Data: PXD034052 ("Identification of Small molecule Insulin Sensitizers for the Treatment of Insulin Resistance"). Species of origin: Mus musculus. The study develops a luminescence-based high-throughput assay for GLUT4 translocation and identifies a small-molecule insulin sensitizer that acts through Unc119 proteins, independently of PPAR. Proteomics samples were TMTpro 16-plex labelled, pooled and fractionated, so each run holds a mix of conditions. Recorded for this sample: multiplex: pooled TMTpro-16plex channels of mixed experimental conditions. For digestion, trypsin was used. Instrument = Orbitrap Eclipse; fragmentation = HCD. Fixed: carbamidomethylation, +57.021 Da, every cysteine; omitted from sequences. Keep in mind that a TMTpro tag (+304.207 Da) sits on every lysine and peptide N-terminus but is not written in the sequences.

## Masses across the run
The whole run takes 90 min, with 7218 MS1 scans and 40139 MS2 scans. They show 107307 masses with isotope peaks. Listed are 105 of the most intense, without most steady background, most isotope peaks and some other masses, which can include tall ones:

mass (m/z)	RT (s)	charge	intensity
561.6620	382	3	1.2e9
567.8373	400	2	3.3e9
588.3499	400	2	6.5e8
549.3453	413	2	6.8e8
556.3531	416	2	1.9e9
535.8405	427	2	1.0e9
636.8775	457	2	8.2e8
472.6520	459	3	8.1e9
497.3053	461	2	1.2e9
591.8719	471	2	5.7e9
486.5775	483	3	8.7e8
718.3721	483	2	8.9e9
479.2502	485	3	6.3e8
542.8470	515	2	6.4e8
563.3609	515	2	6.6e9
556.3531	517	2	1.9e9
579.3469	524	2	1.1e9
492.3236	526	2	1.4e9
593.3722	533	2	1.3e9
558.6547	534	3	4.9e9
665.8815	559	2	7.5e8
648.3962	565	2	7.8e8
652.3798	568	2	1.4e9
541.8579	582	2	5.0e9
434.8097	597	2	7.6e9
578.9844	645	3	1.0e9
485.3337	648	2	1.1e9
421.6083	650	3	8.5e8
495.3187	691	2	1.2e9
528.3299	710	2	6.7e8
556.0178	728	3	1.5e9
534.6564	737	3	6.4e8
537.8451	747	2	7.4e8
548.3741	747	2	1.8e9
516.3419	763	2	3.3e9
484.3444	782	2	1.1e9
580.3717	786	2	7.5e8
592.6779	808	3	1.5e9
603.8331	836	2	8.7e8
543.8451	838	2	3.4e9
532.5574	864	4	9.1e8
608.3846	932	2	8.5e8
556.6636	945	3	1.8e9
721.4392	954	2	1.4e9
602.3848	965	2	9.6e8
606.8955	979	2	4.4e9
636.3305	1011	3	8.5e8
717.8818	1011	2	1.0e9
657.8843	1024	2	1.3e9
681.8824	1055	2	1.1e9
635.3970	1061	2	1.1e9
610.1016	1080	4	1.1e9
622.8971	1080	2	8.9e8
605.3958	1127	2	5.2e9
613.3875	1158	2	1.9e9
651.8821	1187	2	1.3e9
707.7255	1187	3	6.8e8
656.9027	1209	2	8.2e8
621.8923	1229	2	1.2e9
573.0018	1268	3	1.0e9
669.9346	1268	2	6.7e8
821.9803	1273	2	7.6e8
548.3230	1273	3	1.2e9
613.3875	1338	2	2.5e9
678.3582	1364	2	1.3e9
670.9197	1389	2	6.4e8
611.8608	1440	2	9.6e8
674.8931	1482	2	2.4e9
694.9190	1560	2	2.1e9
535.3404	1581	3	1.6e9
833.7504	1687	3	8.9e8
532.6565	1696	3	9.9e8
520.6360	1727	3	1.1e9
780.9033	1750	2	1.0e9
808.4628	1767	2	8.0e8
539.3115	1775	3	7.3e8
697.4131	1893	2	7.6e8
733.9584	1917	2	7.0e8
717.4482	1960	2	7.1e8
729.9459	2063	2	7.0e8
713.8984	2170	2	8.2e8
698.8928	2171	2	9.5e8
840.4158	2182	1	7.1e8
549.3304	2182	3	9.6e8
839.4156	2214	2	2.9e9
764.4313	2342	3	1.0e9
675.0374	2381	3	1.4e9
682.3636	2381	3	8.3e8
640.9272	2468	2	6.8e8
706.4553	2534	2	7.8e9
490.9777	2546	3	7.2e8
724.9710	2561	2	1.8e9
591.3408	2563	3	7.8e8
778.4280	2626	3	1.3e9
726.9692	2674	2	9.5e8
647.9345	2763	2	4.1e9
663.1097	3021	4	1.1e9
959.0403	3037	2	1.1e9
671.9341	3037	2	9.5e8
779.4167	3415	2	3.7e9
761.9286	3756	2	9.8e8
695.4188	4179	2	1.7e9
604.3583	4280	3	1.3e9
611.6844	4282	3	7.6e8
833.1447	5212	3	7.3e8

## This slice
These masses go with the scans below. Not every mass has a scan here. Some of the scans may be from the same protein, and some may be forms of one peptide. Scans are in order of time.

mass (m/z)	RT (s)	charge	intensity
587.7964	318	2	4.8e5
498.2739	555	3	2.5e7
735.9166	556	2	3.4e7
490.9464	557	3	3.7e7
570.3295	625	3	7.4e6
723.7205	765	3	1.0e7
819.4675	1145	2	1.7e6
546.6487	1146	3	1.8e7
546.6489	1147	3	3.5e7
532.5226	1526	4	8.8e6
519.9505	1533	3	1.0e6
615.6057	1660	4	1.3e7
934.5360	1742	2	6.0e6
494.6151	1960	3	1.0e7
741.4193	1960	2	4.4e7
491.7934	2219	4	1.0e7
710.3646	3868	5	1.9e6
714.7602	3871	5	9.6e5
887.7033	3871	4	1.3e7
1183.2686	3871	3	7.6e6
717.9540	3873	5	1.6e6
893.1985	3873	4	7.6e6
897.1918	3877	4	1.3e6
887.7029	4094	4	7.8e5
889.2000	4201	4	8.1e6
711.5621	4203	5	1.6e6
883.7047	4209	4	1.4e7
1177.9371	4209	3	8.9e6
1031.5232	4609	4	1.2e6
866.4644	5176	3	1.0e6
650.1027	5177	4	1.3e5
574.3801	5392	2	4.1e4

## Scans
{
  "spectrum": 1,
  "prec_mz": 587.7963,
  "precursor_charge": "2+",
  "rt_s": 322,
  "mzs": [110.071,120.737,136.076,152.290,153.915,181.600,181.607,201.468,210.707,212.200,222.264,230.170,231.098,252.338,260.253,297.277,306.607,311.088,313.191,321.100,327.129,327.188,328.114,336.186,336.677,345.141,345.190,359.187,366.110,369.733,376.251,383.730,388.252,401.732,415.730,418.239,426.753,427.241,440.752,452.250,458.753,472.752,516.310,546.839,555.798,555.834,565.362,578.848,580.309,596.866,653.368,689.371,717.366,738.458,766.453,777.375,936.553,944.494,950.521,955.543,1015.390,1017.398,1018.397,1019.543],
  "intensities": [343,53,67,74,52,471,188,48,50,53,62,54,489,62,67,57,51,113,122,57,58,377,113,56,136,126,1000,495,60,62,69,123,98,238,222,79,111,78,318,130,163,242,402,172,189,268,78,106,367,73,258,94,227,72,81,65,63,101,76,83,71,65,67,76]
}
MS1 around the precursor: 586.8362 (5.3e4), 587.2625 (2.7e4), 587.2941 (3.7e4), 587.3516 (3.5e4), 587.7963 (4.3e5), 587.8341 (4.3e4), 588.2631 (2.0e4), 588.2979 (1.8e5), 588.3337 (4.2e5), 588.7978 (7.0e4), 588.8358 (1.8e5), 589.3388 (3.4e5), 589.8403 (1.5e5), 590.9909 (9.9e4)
Peptide candidates:
1. M[+15.9949]QHLNPD: 98%
Protein: Fermitin family homolog 2 (Fermt2, Q8CIB5)
Assignments: imm H 110.071 | y2+ 231.098 | y3-H2O+ 327.129 | y3-NH3+ 328.114 | y3+ 345.141 | b4++ 415.730 | b1+ 452.250 | b5++ 472.752 | b2-CH4SO+ 516.310 | precursor-CH4SO++ 555.798 | b2+ 580.309 | b3-CH4SO+ 653.368 | a3+ 689.371 | b3+ 717.366 | b4-CH4SO+ 766.453 | b5+ 944.494

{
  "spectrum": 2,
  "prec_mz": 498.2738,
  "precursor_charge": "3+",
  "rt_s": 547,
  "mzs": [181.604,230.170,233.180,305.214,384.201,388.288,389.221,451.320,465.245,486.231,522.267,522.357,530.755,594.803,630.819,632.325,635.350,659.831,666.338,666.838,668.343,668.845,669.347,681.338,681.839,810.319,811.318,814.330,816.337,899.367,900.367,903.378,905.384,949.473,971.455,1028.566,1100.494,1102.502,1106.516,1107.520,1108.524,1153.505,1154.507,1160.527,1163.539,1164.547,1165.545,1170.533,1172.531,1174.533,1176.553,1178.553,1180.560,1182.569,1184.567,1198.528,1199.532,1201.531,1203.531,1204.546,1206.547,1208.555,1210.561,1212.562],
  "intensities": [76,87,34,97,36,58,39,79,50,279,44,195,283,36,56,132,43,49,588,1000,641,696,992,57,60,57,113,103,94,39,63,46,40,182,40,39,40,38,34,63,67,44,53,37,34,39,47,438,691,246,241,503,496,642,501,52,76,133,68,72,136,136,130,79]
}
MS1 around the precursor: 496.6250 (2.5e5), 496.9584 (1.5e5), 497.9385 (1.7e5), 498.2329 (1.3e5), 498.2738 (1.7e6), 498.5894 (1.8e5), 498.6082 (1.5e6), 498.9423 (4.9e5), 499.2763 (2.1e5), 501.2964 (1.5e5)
Peptide candidates:
1. CGIQADAK and a sodium ion in place of a proton (+21.982 Da), position not fixed by the fragments: 40%
Protein: Fermitin family homolog 2 (Fermt2, Q8CIB5), if the peptide is right
Assignments: whole tag 305.214 | y1+ 451.320 | b1+ 465.245 | b2+ 522.267 | y2+ 522.357 | b3+ 635.350 | b6+ 971.455 | y7+ 1028.566

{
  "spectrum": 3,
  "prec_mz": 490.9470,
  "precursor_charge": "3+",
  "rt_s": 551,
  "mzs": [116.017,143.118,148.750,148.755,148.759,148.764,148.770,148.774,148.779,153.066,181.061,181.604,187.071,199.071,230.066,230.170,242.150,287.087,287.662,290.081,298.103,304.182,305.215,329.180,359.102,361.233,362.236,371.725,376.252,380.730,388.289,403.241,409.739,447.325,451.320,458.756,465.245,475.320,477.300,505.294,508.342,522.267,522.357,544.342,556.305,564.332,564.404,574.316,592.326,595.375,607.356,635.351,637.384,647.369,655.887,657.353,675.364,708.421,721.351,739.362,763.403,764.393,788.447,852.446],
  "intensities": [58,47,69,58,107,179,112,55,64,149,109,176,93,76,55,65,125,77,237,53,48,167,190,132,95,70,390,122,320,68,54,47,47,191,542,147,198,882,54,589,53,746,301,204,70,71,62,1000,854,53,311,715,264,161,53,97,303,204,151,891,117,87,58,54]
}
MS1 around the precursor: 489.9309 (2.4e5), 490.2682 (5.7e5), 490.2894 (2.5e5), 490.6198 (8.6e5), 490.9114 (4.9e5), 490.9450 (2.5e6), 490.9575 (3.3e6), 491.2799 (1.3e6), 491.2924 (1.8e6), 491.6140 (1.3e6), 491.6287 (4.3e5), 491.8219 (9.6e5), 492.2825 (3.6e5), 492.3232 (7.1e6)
Peptide candidates:
1. CGIQADAK: 99%
Protein: Fermitin family homolog 2 (Fermt2, Q8CIB5)
Assignments: whole tag 305.215 | y5-H2O++ 409.739 | y1+ 451.320 | b1+ 465.245 | b2+ 522.267 | y2+ 522.357 | a3+ 607.356 | b3+ 635.351 | y3+ 637.384 | y4+ 708.421 | b4+ 763.403

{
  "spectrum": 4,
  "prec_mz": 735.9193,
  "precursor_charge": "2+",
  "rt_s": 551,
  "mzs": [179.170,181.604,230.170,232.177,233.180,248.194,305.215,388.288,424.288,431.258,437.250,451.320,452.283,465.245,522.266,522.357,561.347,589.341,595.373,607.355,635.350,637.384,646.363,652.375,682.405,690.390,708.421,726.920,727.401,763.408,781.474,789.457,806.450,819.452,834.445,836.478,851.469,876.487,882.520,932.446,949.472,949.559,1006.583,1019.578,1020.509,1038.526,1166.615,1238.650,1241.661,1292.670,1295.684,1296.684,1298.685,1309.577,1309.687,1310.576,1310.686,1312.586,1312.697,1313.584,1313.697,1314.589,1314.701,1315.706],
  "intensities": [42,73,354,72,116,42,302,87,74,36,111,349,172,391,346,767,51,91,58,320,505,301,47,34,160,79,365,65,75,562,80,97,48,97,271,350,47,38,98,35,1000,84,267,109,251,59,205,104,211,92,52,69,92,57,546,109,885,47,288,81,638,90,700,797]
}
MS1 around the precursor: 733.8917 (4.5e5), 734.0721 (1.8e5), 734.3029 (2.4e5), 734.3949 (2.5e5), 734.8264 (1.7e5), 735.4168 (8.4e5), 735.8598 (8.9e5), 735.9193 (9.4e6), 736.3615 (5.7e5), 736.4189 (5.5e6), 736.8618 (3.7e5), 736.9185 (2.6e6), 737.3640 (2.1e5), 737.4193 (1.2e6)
Same neutral mass as scan 3, in a different charge state and at about the same time. The peaks in common include scan 3's b1+, b2+, b3+, b4+, y1+, y2+, y3+ and y4+.
Peptide candidates:
1. CGIQADAK: 99%
Protein: Fermitin family homolog 2 (Fermt2, Q8CIB5)
Assignments: whole tag 305.215 | a1+ 437.250 | y1+ 451.320 | b1+ 465.245 | b2+ 522.266 | y2+ 522.357 | a3+ 607.355 | b3+ 635.350 | y3+ 637.384 | y4+ 708.421 | precursor-NH3++ 727.401 | b4+ 763.408 | a5+ 806.450 | y5-NH3+ 819.452 | b5+ 834.445 | y5+ 836.478 | b6-NH3+ 932.446 | b6+ 949.472 | y6+ 949.559 | y7+ 1006.583 | b7+ 1020.509

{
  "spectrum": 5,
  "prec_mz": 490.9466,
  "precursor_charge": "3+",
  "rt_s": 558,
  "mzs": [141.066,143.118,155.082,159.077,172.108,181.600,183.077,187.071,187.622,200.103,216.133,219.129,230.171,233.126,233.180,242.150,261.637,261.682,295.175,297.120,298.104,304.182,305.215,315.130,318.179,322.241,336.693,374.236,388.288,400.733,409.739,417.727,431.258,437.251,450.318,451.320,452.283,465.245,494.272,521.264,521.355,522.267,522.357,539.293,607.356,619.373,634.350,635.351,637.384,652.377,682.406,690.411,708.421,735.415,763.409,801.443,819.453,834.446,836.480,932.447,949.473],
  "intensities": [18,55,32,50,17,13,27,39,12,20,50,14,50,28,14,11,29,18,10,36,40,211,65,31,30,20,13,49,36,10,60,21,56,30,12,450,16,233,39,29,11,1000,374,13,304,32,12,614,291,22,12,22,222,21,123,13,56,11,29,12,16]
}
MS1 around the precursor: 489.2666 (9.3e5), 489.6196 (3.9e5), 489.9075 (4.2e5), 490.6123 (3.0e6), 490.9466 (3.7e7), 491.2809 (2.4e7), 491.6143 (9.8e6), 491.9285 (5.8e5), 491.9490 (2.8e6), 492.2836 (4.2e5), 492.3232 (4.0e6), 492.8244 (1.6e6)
The same precursor as scan 3 and at about the same time. Recurring here: scan 3's b1+, b2+, b3+, b4+, y1+, y2+, y3+ and y4+.
Peptide candidates:
1. CGIQADAK: 99%
Protein: Fermitin family homolog 2 (Fermt2, Q8CIB5)
Assignments: internal-AD-CO 159.077 | internal-QA-CO 172.108 | internal-AD 187.071 | internal-QA 200.103 | internal-IQ 242.150 | y2++ 261.682 | whole tag 305.215 | internal-QAD 315.130 | y5-H2O++ 409.739 | a1+ 437.251 | y1+ 451.320 | b1+ 465.245 | a2+ 494.272 | b2+ 522.267 | y2+ 522.357 | a3+ 607.356 | y3-H2O+ 619.373 | b3+ 635.351 | y3+ 637.384 | y4-H2O+ 690.411 | y4+ 708.421 | a4+ 735.415 | b4+ 763.409 | y5-NH3+ 819.453 | b5+ 834.446 | y5+ 836.480 | b6-NH3+ 932.447 | b6+ 949.473

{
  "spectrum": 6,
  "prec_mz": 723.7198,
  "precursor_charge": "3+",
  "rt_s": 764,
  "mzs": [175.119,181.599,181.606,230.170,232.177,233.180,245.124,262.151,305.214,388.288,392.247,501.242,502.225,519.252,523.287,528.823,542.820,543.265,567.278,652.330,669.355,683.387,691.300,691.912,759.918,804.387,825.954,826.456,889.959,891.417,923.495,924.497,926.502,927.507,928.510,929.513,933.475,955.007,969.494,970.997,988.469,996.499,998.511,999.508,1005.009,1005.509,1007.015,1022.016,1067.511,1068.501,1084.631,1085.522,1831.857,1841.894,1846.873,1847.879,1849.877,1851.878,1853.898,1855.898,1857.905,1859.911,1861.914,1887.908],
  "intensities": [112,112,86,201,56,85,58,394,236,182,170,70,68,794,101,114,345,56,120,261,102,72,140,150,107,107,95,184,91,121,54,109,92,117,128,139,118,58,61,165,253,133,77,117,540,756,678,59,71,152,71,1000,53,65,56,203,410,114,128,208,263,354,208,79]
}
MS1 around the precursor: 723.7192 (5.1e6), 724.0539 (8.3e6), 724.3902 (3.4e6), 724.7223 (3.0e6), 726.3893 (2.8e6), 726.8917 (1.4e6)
Peptide candidates:
1. SMEKPPSLGDQESR: 99%
Protein: Sperm-associated antigen 7 (Spag7, Q7TNE3)
Assignments: y1+ 175.119 | y2-NH3+ 245.124 | y2+ 262.151 | whole tag 305.214 | b1+ 392.247 | y4-H2O+ 501.242 | y4-NH3+ 502.225 | y4+ 519.252 | b2+ 523.287 | b4++ 542.820 | y10++ 543.265 | internal-PPSLGD 567.278 | b3+ 652.330 | b7++ 683.387 | y6+ 691.300 | y7+ 804.387 | b10++ 825.954 | b10++ 13C 826.456 | y8+ 891.417 | y9+ 988.469 | y10-H2O+ 1067.511 | y10-NH3+ 1068.501 | b4+ 1084.631 | y10+ 1085.522

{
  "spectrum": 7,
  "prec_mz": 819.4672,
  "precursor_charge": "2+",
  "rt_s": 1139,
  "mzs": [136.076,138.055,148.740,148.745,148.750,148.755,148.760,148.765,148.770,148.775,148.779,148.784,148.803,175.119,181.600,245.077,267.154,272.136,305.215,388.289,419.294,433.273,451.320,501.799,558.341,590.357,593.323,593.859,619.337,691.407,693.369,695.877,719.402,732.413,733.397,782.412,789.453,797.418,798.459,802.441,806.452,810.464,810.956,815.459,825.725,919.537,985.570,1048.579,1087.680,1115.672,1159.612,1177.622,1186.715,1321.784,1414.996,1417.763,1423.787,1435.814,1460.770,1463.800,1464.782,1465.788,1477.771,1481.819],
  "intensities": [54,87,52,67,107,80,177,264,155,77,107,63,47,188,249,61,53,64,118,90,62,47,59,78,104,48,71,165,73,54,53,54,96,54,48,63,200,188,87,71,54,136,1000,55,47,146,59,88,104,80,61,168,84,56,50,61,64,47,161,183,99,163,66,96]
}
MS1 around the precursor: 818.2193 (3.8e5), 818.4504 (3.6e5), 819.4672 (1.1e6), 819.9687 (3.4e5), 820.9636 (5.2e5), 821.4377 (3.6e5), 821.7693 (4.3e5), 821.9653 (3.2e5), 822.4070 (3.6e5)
Peptide candidates:
1. REELIGIAYNR: 99%
Protein: Fermitin family homolog 2 (Fermt2, Q8CIB5)
Assignments: imm Y 136.076 | y1+ 175.119 | y2-NH3+ 272.136 | whole tag 305.215 | b6++ 501.799 | b7++ 558.341 | b2+ 590.357 | b8++ 593.859 | a3+ 691.407 | y6+ 693.369 | b3+ 719.402 | b10++ 732.413 | y7+ 806.452 | precursor-H2O++ 810.464 | precursor-NH3++ 810.956 | b4-NH3+ 815.459 | y8+ 919.537 | b6-NH3+ 985.570 | y9+ 1048.579 | a7+ 1087.680 | b7+ 1115.672 | y10-H2O+ 1159.612 | y10+ 1177.622 | b8+ 1186.715

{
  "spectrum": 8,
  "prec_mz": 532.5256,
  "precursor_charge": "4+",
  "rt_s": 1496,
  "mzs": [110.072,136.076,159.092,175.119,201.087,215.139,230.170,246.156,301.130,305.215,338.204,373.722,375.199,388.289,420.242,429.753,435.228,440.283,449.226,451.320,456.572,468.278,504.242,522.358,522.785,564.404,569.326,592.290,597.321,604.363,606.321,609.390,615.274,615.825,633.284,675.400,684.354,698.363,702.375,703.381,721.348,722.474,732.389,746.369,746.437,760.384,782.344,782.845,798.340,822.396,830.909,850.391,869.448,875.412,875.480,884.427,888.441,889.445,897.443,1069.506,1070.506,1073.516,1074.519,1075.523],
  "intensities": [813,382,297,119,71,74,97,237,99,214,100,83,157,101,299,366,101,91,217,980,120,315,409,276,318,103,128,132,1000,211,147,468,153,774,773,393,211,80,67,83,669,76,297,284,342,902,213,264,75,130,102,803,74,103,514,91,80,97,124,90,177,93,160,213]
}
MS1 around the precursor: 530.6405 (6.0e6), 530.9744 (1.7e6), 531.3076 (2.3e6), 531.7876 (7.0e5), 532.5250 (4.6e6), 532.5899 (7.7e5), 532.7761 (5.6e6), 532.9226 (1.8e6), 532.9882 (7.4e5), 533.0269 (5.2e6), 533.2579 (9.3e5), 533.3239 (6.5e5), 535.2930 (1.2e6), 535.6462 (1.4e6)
Peptide candidates:
1. YEYHWADGTNIK, carrying a sodium ion in place of a proton (+21.982 Da) at an undetermined site: 90%
Protein: MOB kinase activator 1B (Mob1b, Q8BPB0) (or a close relative)
Assignments: imm H 110.072 | imm Y 136.076 | imm W 159.092 | internal-YH 301.130 | whole tag 305.215 | a1+ 440.283 | b4++ 449.226 | y1+ 451.320 | y9+++ 456.572 | b1+ 468.278 | y7++ 522.785 | y2+ 564.404 | a2+ 569.326 | b2+ 597.321 | y8++ 615.825 | y9++ 684.354 | a3+ 732.389 | b3+ 760.384 | b10++ 782.344 | b10++ 13C 782.845 | a4+ 869.448 | b4+ 897.443

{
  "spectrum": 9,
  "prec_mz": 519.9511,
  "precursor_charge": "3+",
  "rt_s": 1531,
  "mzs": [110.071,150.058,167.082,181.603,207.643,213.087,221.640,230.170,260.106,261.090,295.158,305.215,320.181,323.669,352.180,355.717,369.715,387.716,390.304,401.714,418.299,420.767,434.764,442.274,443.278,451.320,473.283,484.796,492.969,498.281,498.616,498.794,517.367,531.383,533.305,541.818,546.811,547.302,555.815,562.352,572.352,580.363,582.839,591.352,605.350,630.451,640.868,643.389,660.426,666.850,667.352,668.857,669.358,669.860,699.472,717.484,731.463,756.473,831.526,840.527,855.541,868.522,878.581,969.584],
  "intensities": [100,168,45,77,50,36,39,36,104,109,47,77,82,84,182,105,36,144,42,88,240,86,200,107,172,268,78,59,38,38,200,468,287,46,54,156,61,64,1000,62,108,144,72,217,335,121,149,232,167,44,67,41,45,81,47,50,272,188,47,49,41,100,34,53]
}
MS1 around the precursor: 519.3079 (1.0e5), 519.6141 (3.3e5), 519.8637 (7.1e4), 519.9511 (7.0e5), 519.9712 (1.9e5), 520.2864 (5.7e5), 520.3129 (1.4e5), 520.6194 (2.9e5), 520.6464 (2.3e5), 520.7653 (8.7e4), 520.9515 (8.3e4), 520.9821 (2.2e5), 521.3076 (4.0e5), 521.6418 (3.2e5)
Peptide candidates:
1. ILEAHQNVAQM: 99%
Protein: Fermitin family homolog 2 (Fermt2, Q8CIB5)
Assignments: imm H 110.071 | y1+ 150.058 | y2-H2O+ 260.106 | y2-NH3+ 261.090 | whole tag 305.215 | a1+ 390.304 | b1+ 418.299 | b5++ 434.764 | b6++ 498.794 | b2+ 531.383 | b7-H2O++ 546.811 | b7-NH3++ 547.302 | b7++ 555.815 | b8++ 605.350 | b9++ 640.868 | b3+ 660.426 | b4+ 731.463 | a5+ 840.527 | b5+ 868.522

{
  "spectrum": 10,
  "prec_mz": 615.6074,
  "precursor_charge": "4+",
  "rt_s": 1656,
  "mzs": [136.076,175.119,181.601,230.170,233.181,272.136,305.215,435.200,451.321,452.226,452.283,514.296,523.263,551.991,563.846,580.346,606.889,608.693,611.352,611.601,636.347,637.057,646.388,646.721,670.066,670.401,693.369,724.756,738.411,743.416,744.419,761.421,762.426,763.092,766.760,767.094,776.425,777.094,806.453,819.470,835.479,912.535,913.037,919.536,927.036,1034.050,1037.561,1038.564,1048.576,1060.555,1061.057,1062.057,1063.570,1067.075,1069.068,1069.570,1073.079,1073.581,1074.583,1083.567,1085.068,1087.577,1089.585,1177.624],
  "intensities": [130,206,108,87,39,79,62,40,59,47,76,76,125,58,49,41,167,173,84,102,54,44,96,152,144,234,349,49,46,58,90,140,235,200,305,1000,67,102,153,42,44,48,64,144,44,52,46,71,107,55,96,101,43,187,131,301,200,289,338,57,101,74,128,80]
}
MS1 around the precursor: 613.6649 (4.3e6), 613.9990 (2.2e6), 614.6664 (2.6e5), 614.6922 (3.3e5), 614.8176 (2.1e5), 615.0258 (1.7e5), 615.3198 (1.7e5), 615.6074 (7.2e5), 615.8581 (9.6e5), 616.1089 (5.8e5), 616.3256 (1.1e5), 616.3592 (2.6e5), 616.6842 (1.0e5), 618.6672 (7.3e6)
Compared with scan 7, the neutral mass is about 821.48 Da heavier. Recurring here: that scan's y1+, y6+, y7+, y8+, y9+ and y10+. Moved by the same mass, divided by the ion's charge: scan 7's b6++ to 912.535 (b11++ here).
Peptide candidates:
1. FQGGKREELIGIAYNR: 99%
Protein: Fermitin family homolog 2 (Fermt2, Q8CIB5)
Assignments: imm Y 136.076 | y1+ 175.119 | y2-NH3+ 272.136 | whole tag 305.215 | y3-NH3+ 435.200 | y3+ 452.226 | b1+ 452.283 | b8+++ 514.296 | y4+ 523.263 | b9+++ 551.991 | b5++ 563.846 | b2+ 580.346 | b11+++ 608.693 | precursor-NH3++++ 611.352 | precursor-NH3++++ 13C 611.601 | y5+ 636.347 | b12+++ 646.388 | b12+++ 13C 646.721 | b13+++ 670.066 | b13+++ 13C 670.401 | y6+ 693.369 | y7+ 806.453 | b11++ 912.535 | b11++ 13C 913.037 | y8+ 919.536 | y9+ 1048.576 | y10+ 1177.624

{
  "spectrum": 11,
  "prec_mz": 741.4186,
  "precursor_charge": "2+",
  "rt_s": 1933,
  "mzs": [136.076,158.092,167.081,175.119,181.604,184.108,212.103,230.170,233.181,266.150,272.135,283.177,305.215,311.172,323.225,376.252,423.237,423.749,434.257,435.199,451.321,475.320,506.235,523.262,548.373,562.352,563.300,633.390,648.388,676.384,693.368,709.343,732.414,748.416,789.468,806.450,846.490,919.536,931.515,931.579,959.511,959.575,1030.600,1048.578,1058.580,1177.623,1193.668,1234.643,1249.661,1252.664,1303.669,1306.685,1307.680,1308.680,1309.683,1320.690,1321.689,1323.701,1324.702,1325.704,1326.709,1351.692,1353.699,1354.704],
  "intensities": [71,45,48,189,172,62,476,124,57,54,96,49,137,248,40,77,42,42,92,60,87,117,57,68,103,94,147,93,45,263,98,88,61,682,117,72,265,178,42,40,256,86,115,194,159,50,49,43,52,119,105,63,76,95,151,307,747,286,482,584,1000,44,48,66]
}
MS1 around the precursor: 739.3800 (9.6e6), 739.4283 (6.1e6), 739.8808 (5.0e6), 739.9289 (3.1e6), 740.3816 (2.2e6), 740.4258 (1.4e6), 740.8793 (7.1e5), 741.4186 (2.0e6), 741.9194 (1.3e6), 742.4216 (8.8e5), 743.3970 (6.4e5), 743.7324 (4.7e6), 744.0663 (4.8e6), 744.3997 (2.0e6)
Compared with scan 7, this peptide measures about 156.10 Da lighter. Recurring here: scan 7's y1+, y6+, y7+, y8+ and y9+. Shifted by that mass: that scan's b2+ to 434.257 (b1+ here), b3+ to 563.300 (b2+ here), b7+ to 959.575 (b6+ here).
Peptide candidates:
1. EELIGIAYNR: 99%
Protein: Fermitin family homolog 2 (Fermt2, Q8CIB5)
Assignments: imm Y 136.076 | y1-NH3+ 158.092 | y1+ 175.119 | y2-NH3+ 272.135 | whole tag 305.215 | b1+ 434.257 | y3-NH3+ 435.199 | y4-NH3+ 506.235 | y4+ 523.262 | b2+ 563.300 | a3+ 648.388 | b3+ 676.384 | y6+ 693.368 | precursor-H2O++ 732.414 | b4+ 789.468 | y7+ 806.450 | b5+ 846.490 | y8+ 919.536 | a6+ 931.579 | b6+ 959.575 | y9+ 1048.578 | b8+ 1193.668

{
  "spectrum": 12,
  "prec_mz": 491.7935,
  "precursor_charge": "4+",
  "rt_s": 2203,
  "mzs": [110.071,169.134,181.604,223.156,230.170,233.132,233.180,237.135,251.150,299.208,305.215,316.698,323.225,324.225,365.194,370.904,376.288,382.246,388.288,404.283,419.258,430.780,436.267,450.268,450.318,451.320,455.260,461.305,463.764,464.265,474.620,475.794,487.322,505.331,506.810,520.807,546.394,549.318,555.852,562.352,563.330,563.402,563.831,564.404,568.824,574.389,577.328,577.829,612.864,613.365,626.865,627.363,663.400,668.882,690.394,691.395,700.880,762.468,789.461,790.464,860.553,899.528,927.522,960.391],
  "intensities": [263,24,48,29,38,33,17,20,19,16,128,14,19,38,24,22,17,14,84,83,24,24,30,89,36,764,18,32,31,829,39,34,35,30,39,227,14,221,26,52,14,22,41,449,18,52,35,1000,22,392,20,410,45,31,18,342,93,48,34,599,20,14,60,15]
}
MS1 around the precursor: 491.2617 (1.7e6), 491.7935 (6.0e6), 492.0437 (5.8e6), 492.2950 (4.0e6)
Peptide candidates:
1. VTGEVHIGGVM[+15.9949]LK: 99%
Protein: Fermitin family homolog 2 (Fermt2, Q8CIB5)
Assignments: imm H 110.071 | internal-HI-CO 223.156 | internal-VH 237.135 | internal-HI 251.150 | whole tag 305.215 | internal-HIGG 365.194 | a1+ 376.288 | b1+ 404.283 | y1+ 451.320 | b6-H2O++ 455.260 | b6++ 464.265 | precursor-CH4SO++++ 475.794 | b2-H2O+ 487.322 | b2+ 505.331 | b7++ 520.807 | y2-H2O+ 546.394 | b8++ 549.318 | b3+ 562.352 | y2+ 564.404 | b9-H2O++ 568.824 | b9++ 577.829 | b10++ 627.363 | a4+ 663.400 | b4+ 691.395 | b11++ 700.880 | a5+ 762.468 | b5+ 790.464 | y6-CH4SO+ 860.553 | a6+ 899.528 | b6+ 927.522

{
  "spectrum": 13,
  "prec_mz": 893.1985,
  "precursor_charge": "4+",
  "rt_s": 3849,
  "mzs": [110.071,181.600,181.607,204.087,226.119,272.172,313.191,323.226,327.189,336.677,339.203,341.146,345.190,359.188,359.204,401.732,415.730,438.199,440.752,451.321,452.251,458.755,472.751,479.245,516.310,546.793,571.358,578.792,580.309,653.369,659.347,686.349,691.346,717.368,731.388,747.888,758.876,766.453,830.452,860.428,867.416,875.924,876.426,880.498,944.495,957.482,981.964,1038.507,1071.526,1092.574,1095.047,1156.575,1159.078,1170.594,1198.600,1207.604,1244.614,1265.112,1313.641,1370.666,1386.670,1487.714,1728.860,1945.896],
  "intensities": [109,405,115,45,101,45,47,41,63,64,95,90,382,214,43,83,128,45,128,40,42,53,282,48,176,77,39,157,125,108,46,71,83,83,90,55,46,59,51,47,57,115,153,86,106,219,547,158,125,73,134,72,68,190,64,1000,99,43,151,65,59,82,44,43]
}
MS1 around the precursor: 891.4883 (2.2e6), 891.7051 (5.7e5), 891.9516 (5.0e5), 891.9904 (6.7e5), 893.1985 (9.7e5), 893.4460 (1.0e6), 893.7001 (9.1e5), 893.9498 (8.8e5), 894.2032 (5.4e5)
Against scan 1, this peptide measures about 2395.19 Da heavier. Shared peaks include scan 1's b1+, b2+, b3+, b4++, b5+ and b5++.
Peptide candidates:
1. M[+15.9949]QHLNPDPQLIPDQITTDVNPECLVSPR with a sodium ion in place of a proton (+21.982 Da); the site is not settled: 90%
Protein: Fermitin family homolog 2 (Fermt2, Q8CIB5)
Assignments: imm H 110.071 | internal-PQ 226.119 | y2+ 272.172 | internal-PQL 339.203 | internal-DPQ 341.146 | b3++ 359.188 | y3+ 359.204 | b4++ 415.730 | internal-PDPQ 438.199 | b1+ 452.251 | b5++ 472.751 | y8++ 479.245 | b2-CH4SO+ 516.310 | y5+ 571.358 | b7++ 578.792 | b2+ 580.309 | b3-CH4SO+ 653.369 | internal-PQLIPD[+21.9819] 686.349 | b9++ 691.346 | b3+ 717.368 | y6+ 731.388 | b10++ 747.888 | b4-CH4SO+ 766.453 | b4+ 830.452 | y7+ 860.428 | b5-CH4SO+ 880.498 | b5+ 944.495 | y8+ 957.482 | y17++ 981.964 | y18++ 1038.507 | y9+ 1071.526 | b7-CH4SO+ 1092.574 | y19++ 1095.047 | b7+ 1156.575 | y20++ 1159.078 | y10+ 1170.594 | y21-H2O++ 1198.600 | y21++ 1207.604 | y22++ 1265.112 | y23++ 1313.641 | y24++ 1370.666 | y12+ 1386.670 | y13+ 1487.714 | y15+ 1728.860 | y17-NH3+ 1945.896

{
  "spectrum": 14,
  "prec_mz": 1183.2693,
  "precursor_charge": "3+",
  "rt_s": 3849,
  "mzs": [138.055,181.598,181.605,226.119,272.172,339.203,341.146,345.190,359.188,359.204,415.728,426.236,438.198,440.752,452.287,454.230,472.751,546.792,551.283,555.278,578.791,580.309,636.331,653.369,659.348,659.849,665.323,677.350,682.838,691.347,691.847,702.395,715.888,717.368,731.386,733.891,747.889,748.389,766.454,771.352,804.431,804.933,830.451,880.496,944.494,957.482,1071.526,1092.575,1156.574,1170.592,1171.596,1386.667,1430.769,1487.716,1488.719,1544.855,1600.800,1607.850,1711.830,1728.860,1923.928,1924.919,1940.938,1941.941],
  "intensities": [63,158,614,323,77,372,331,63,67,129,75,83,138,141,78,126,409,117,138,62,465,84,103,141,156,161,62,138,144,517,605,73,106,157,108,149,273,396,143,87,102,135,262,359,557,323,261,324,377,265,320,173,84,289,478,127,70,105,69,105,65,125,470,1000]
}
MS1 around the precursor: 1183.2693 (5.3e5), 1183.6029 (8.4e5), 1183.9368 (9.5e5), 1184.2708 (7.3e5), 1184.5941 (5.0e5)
Against scan 13, this peptide measures about 21.98 Da lighter. Shared peaks include scan 13's y3+, y6+, y8+, y9+, y10+, y12+, y13+ and y15+.
Peptide candidates:
1. M[+15.9949]QHLNPDPQLIPDQITTDVNPECLVSPR: 99%
Protein: Fermitin family homolog 2 (Fermt2, Q8CIB5)
Assignments: internal-PQ 226.119 | y2+ 272.172 | internal-PQL 339.203 | internal-DPQ 341.146 | b3++ 359.188 | y3+ 359.204 | b4++ 415.728 | internal-PDPQ 438.198 | internal-PQLI 452.287 | internal-DPQL 454.230 | b5++ 472.751 | internal-PDPQL 551.283 | internal-PDQIT 555.278 | b7++ 578.791 | b2+ 580.309 | b3-CH4SO+ 653.369 | b9-NH3++ 682.838 | b9++ 691.347 | b9++ 13C 691.847 | b3+ 717.368 | y6+ 731.386 | b10++ 747.889 | b10++ 13C 748.389 | b4-CH4SO+ 766.454 | b11++ 804.431 | b11++ 13C 804.933 | b4+ 830.451 | b5-CH4SO+ 880.496 | b5+ 944.494 | y8+ 957.482 | y9+ 1071.526 | b7-CH4SO+ 1092.575 | b7+ 1156.574 | y10+ 1170.592 | y10+ 13C 1171.596 | y12+ 1386.667 | b10-CH4SO+ 1430.769 | y13+ 1487.716 | y13+ 13C 1488.719 | y14+ 1600.800 | b11+ 1607.850 | y15-NH3+ 1711.830 | y15+ 1728.860 | y17-NH3+ 1923.928 | y17-NH3+ 13C 1924.919 | y17+ 1940.938 | y17+ 13C 1941.941

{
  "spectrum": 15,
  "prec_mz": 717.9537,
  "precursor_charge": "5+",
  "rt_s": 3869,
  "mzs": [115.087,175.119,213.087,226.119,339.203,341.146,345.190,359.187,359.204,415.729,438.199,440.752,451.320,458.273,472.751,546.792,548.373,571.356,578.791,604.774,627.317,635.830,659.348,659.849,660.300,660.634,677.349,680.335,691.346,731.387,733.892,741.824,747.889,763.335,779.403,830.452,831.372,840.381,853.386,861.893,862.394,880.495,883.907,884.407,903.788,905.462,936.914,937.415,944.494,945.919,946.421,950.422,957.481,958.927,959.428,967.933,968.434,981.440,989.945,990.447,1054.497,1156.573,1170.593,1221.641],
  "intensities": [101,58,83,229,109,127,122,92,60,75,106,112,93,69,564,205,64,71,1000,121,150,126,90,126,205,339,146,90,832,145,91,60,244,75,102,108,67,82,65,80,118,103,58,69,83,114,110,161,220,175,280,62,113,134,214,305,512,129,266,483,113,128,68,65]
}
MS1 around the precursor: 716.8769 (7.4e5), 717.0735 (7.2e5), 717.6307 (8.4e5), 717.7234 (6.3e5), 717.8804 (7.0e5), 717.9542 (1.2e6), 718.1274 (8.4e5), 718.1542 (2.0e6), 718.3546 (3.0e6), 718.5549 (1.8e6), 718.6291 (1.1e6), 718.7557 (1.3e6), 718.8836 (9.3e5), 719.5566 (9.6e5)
Against scan 14, this peptide measures about 37.95 Da heavier. Shared peaks include scan 14's b7+, b7++, b9++, b10++, y3+, y6+, y8+ and y10+.
Peptide candidates:
1. M[+15.9949]QHLNPDPQLIPDQITTDVNPECLVSPR + a calcium ion in place of two protons (+37.947 Da) (site open): 90%
Protein: Fermitin family homolog 2 (Fermt2, Q8CIB5)
Assignments: y1+ 175.119 | internal-PD 213.087 | internal-PQ 226.119 | internal-PQL 339.203 | internal-DPQ 341.146 | b3++ 359.187 | y3+ 359.204 | b4++ 415.729 | internal-PDPQ 438.199 | y4+ 458.273 | b5++ 472.751 | y5+ 571.356 | b7++ 578.791 | b8++ 627.317 | b9++ 691.346 | y6+ 731.387 | b10++ 747.889 | y13++ 763.335 | b4+ 830.452 | b5-CH4SO+ 880.495 | y15++ 883.907 | y15++ 13C 884.407 | b5+ 944.494 | y8+ 957.481 | y17-NH3++ 981.440 | y17++ 989.945 | y17++ 13C 990.447 | y9-NH3+ 1054.497 | b7+ 1156.573 | y10+ 1170.593

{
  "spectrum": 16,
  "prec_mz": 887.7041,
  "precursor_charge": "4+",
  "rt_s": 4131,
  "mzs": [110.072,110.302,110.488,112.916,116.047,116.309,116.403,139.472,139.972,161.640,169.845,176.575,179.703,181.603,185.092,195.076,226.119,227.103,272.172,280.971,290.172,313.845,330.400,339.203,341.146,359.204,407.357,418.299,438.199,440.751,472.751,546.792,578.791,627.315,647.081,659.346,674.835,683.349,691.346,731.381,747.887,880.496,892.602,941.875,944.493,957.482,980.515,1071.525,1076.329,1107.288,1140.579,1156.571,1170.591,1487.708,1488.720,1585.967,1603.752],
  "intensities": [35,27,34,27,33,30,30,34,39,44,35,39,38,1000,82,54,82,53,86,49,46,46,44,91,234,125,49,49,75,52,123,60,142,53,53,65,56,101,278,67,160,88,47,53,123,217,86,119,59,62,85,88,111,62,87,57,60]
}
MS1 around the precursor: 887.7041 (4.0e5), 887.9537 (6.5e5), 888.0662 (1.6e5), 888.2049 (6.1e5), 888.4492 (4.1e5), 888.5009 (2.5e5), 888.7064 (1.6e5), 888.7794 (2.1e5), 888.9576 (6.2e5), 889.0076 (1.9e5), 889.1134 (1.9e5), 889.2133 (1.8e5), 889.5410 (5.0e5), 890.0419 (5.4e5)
Same neutral mass as scan 14, in a different charge state, but 5 min later. The peaks in common include scan 14's b10++, y2+, y3+, y6+, y8+, y9+, y10+ and y13+.
Peptide candidates:
1. M[+15.9949]QHLNPDPQLIPDQITTDVNPECLVSPR: 90%
Protein: Fermitin family homolog 2 (Fermt2, Q8CIB5)
Assignments: imm H 110.072 | y2+ 272.172 | internal-PQL 339.203 | internal-DPQ 341.146 | y3+ 359.204 | internal-PDPQ 438.199 | b5++ 472.751 | b7++ 578.791 | b8++ 627.315 | b9++ 691.346 | y6+ 731.381 | b10++ 747.887 | b5-CH4SO+ 880.496 | b5+ 944.493 | y8+ 957.482 | y9+ 1071.525 | b7+ 1156.571 | y10+ 1170.591 | y13+ 1487.708 | y13+ 13C 1488.720

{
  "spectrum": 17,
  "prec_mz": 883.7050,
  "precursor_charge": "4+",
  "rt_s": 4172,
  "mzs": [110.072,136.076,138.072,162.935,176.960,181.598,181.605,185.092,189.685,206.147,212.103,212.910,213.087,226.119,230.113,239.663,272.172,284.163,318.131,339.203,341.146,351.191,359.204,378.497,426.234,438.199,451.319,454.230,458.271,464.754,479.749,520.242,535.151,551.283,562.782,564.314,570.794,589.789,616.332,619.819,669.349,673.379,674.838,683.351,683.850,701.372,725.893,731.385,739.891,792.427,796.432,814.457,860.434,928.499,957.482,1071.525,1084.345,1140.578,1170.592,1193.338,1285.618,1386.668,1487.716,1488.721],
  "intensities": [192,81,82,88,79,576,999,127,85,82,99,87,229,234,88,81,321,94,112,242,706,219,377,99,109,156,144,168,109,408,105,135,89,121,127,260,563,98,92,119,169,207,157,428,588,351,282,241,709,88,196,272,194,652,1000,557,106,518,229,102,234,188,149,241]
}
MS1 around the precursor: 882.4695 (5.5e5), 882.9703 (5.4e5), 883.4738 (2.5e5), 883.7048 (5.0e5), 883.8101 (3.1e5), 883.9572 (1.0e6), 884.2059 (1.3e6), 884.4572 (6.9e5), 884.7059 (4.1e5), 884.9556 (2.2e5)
Against scan 14, the neutral mass is about 16.00 Da lighter. Shared peaks include that scan's y2+, y3+, y6+, y8+, y9+, y10+, y12+ and y13+. Moved by the same mass, divided by the ion's charge: scan 14's b2+ to 564.314, b3+ to 701.372, b3++ to 351.191, b4+ to 814.457, b5+ to 928.499.
Peptide candidates:
1. MQHLNPDPQLIPDQITTDVNPECLVSPR: 99%
Protein: Fermitin family homolog 2 (Fermt2, Q8CIB5)
Assignments: imm H 110.072 | internal-SP 185.092 | internal-NP 212.103 | internal-PD 213.087 | internal-PQ 226.119 | y2+ 272.172 | internal-VSP 284.163 | internal-TTD 318.131 | internal-PQL 339.203 | internal-DPQ 341.146 | b3++ 351.191 | y3+ 359.204 | internal-PDPQ 438.199 | internal-DPQL 454.230 | y4+ 458.271 | b5++ 464.754 | internal-PDPQL 551.283 | b2+ 564.314 | b7++ 570.794 | a3+ 673.379 | b9-NH3++ 674.838 | b9++ 683.351 | b9++ 13C 683.850 | b3+ 701.372 | y6+ 731.385 | b10++ 739.891 | b11++ 796.432 | b4+ 814.457 | y7+ 860.434 | b5+ 928.499 | y8+ 957.482 | y9+ 1071.525 | b7+ 1140.578 | y10+ 1170.592 | y11+ 1285.618 | y12+ 1386.668 | y13+ 1487.716 | y13+ 13C 1488.721

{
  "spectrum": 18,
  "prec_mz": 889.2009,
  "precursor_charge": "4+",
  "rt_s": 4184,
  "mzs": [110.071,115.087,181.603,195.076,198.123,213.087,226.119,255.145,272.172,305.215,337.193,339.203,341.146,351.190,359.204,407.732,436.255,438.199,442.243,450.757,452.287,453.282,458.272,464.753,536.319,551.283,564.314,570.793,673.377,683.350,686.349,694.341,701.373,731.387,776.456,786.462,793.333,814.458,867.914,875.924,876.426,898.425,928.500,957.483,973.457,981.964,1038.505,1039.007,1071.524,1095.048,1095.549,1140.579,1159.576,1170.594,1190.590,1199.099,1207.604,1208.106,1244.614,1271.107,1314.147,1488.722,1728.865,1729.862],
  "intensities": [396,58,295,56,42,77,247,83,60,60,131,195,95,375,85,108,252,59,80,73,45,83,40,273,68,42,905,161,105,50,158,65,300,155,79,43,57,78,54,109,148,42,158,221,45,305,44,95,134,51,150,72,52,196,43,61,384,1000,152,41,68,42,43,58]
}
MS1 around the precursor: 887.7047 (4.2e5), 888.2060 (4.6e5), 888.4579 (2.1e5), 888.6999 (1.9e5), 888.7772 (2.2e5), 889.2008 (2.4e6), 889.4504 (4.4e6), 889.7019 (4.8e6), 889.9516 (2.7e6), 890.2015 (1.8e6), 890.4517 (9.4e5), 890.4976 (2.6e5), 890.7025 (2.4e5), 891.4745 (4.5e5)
Compared with scan 13, this peptide measures about 15.99 Da lighter. Recurring here: that scan's y8+, y9+, y10+, y15+, y17++, y18++, y19++ and y21++. Shifted by that mass, divided by the ion's charge: that scan's b1+ to 436.255, b2+ to 564.314, b3+ to 701.373, b3++ to 351.190, b4+ to 814.458.
Peptide candidates:
1. MQHLNPDPQLIPDQITTDVNPECLVSPR, carrying a sodium ion in place of a proton (+21.982 Da) at an undetermined site: 90%
Protein: Fermitin family homolog 2 (Fermt2, Q8CIB5)
Assignments: imm H 110.071 | internal-PQ-CO 198.123 | internal-PD 213.087 | internal-PQ 226.119 | y2-NH3+ 255.145 | y2+ 272.172 | whole tag 305.215 | internal-PQL 339.203 | internal-DPQ 341.146 | b3++ 351.190 | y3+ 359.204 | b4++ 407.732 | b1+ 436.255 | internal-PDPQ 438.199 | internal-PQLI 452.287 | y4+ 458.272 | b5++ 464.753 | a2+ 536.319 | internal-PDPQL 551.283 | b2+ 564.314 | b7++ 570.793 | a3+ 673.377 | b9++ 683.350 | internal-PQLIPD[+21.9819] 686.349 | b3+ 701.373 | y6+ 731.387 | a4+ 786.462 | b4+ 814.458 | b5+ 928.500 | y8+ 957.483 | y17-NH3++ 973.457 | y17++ 981.964 | y18++ 1038.505 | y18++ 13C 1039.007 | y9+ 1071.524 | y19++ 1095.048 | b7+ 1140.579 | y10+ 1170.594 | y21-NH3++ 1199.099 | y21++ 1207.604 | y21++ 13C 1208.106 | y15+ 1728.865 | y15+ 13C 1729.862

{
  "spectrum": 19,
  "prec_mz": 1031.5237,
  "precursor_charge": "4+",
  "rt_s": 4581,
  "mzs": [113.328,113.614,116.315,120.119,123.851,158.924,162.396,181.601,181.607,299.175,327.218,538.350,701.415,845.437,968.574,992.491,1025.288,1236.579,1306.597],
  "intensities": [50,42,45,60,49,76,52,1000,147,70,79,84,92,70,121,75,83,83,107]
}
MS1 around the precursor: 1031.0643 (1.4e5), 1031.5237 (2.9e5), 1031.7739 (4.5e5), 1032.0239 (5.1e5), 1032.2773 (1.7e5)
Peptide candidates:
1. LDDQSEDEALELEGPLIMP[+15.9949]GSGSIYSSPGLYSK at M+1: 30%
2. LDDQSEDEALELEGPLIM[+15.9949]PGSGSIYSSPGLYSK at M+1: 30%
Positional isomers that this scan does not fully resolve.
Protein: Fermitin family homolog 2 (Fermt2, Q8CIB5), if the peptide is right
Assignments (top candidate): y2+ 538.350 | y3+ 701.415 | b5-H2O+ 845.437 | y6+ 968.574 | b6+ 992.491 | b8+ 1236.579

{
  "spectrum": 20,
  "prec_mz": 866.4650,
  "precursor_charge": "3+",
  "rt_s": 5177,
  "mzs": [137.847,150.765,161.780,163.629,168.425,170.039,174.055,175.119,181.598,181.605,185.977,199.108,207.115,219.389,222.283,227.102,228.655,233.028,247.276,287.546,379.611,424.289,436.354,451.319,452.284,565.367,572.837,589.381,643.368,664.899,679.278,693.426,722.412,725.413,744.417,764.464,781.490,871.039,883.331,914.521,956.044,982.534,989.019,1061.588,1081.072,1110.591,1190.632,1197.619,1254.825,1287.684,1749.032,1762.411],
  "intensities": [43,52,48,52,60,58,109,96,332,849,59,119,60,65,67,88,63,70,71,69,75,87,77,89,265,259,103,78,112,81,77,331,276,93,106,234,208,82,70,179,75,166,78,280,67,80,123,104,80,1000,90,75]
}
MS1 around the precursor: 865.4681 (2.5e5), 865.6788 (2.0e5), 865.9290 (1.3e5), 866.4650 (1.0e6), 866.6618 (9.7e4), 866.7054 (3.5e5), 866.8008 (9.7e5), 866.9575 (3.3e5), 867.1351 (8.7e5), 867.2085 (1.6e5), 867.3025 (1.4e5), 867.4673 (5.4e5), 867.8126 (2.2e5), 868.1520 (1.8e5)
Peptide candidates:
1. FIQAW[+31.9898]QSLPEFGITHFIAR: 90%
Protein: Fermitin family homolog 2 (Fermt2, Q8CIB5)
Assignments: y1+ 175.119 | internal-PE-CO 199.108 | internal-PE 227.102 | a1+ 424.289 | b1+ 452.284 | b2+ 565.367 | y5+ 643.368 | b3+ 693.426 | y6+ 744.417 | b4+ 764.464 | y8+ 914.521 | b5+ 982.534 | y9+ 1061.588 | b6+ 1110.591 | y10+ 1190.632 | b7+ 1197.619 | y11+ 1287.684

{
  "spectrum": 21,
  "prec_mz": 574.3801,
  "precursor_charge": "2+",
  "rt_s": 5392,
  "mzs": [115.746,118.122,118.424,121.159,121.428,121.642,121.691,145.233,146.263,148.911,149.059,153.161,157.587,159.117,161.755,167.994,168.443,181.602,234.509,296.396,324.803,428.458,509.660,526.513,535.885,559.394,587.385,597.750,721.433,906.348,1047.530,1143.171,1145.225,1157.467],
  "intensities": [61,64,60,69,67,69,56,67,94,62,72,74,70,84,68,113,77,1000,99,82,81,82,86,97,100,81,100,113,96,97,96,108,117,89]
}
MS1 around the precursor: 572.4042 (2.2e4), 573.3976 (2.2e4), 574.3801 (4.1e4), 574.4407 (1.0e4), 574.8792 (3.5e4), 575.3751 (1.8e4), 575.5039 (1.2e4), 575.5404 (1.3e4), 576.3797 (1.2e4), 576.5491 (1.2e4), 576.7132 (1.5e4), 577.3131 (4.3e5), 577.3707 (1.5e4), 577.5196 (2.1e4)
Peptide candidates: none found

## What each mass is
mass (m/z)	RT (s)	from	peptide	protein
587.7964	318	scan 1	M[+15.9949]QHLNPD	Fermt2
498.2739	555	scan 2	CGIQADAK with a sodium ion in place of a proton (+21.982 Da); the site is not settled (only a guess)	Fermt2, if the peptide is right
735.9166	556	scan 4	CGIQADAK	Fermt2
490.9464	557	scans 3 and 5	CGIQADAK	Fermt2
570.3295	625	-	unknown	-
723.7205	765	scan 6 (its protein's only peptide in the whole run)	SMEKPPSLGDQESR	Spag7 (rests on one peptide)
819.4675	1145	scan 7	REELIGIAYNR	Fermt2
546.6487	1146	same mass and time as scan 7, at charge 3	REELIGIAYNR	Fermt2
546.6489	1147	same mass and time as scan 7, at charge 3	REELIGIAYNR	Fermt2
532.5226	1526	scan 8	YEYHWADGTNIK plus a sodium ion in place of a proton (+21.982 Da), site not determined	Mob1b (or a close relative)
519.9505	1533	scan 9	ILEAHQNVAQM	Fermt2
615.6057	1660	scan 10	FQGGKREELIGIAYNR	Fermt2
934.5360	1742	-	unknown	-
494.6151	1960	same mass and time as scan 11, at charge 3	EELIGIAYNR	Fermt2
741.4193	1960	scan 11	EELIGIAYNR	Fermt2
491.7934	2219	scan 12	VTGEVHIGGVM[+15.9949]LK	Fermt2
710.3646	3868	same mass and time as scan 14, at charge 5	M[+15.9949]QHLNPDPQLIPDQITTDVNPECLVSPR	Fermt2
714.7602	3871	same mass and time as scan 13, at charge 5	M[+15.9949]QHLNPDPQLIPDQITTDVNPECLVSPR, carrying a sodium ion in place of a proton (+21.982 Da) at an undetermined site	Fermt2
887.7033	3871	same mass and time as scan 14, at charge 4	M[+15.9949]QHLNPDPQLIPDQITTDVNPECLVSPR	Fermt2
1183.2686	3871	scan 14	M[+15.9949]QHLNPDPQLIPDQITTDVNPECLVSPR	Fermt2
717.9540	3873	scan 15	M[+15.9949]QHLNPDPQLIPDQITTDVNPECLVSPR and a calcium ion in place of two protons (+37.947 Da), position not fixed by the fragments	Fermt2
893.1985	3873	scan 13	M[+15.9949]QHLNPDPQLIPDQITTDVNPECLVSPR and a sodium ion in place of a proton (+21.982 Da), position not fixed by the fragments	Fermt2
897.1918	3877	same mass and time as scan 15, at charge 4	M[+15.9949]QHLNPDPQLIPDQITTDVNPECLVSPR plus a calcium ion in place of two protons (+37.947 Da), site not determined	Fermt2
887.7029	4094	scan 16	M[+15.9949]QHLNPDPQLIPDQITTDVNPECLVSPR	Fermt2
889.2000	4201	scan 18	MQHLNPDPQLIPDQITTDVNPECLVSPR, carrying a sodium ion in place of a proton (+21.982 Da) at an undetermined site	Fermt2
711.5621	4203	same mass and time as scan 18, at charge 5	MQHLNPDPQLIPDQITTDVNPECLVSPR and a sodium ion in place of a proton (+21.982 Da), position not fixed by the fragments	Fermt2
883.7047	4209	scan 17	MQHLNPDPQLIPDQITTDVNPECLVSPR	Fermt2
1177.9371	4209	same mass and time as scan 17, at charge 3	MQHLNPDPQLIPDQITTDVNPECLVSPR	Fermt2
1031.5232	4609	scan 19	LDDQSEDEALELEGPLIMP[+15.9949]GSGSIYSSPGLYSK at M+1 (only a guess)	Fermt2, if the peptide is right
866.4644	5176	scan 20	FIQAW[+31.9898]QSLPEFGITHFIAR	Fermt2
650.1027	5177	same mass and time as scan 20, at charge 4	FIQAW[+31.9898]QSLPEFGITHFIAR	Fermt2
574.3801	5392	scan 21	unknown	-

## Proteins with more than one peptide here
- Scans 1, 3, 4, 5, 7, 9, 10, 11, 12, 13, 14, 15, 16, 17, 18 and 20: 9 peptides of Fermitin family homolog 2 (Fermt2, Q8CIB5). These scans cover residues 35-47, 82-89, 498-525, 539-549 and 558-592 of its 680 residues. Scans 2 and 19 may belong here too.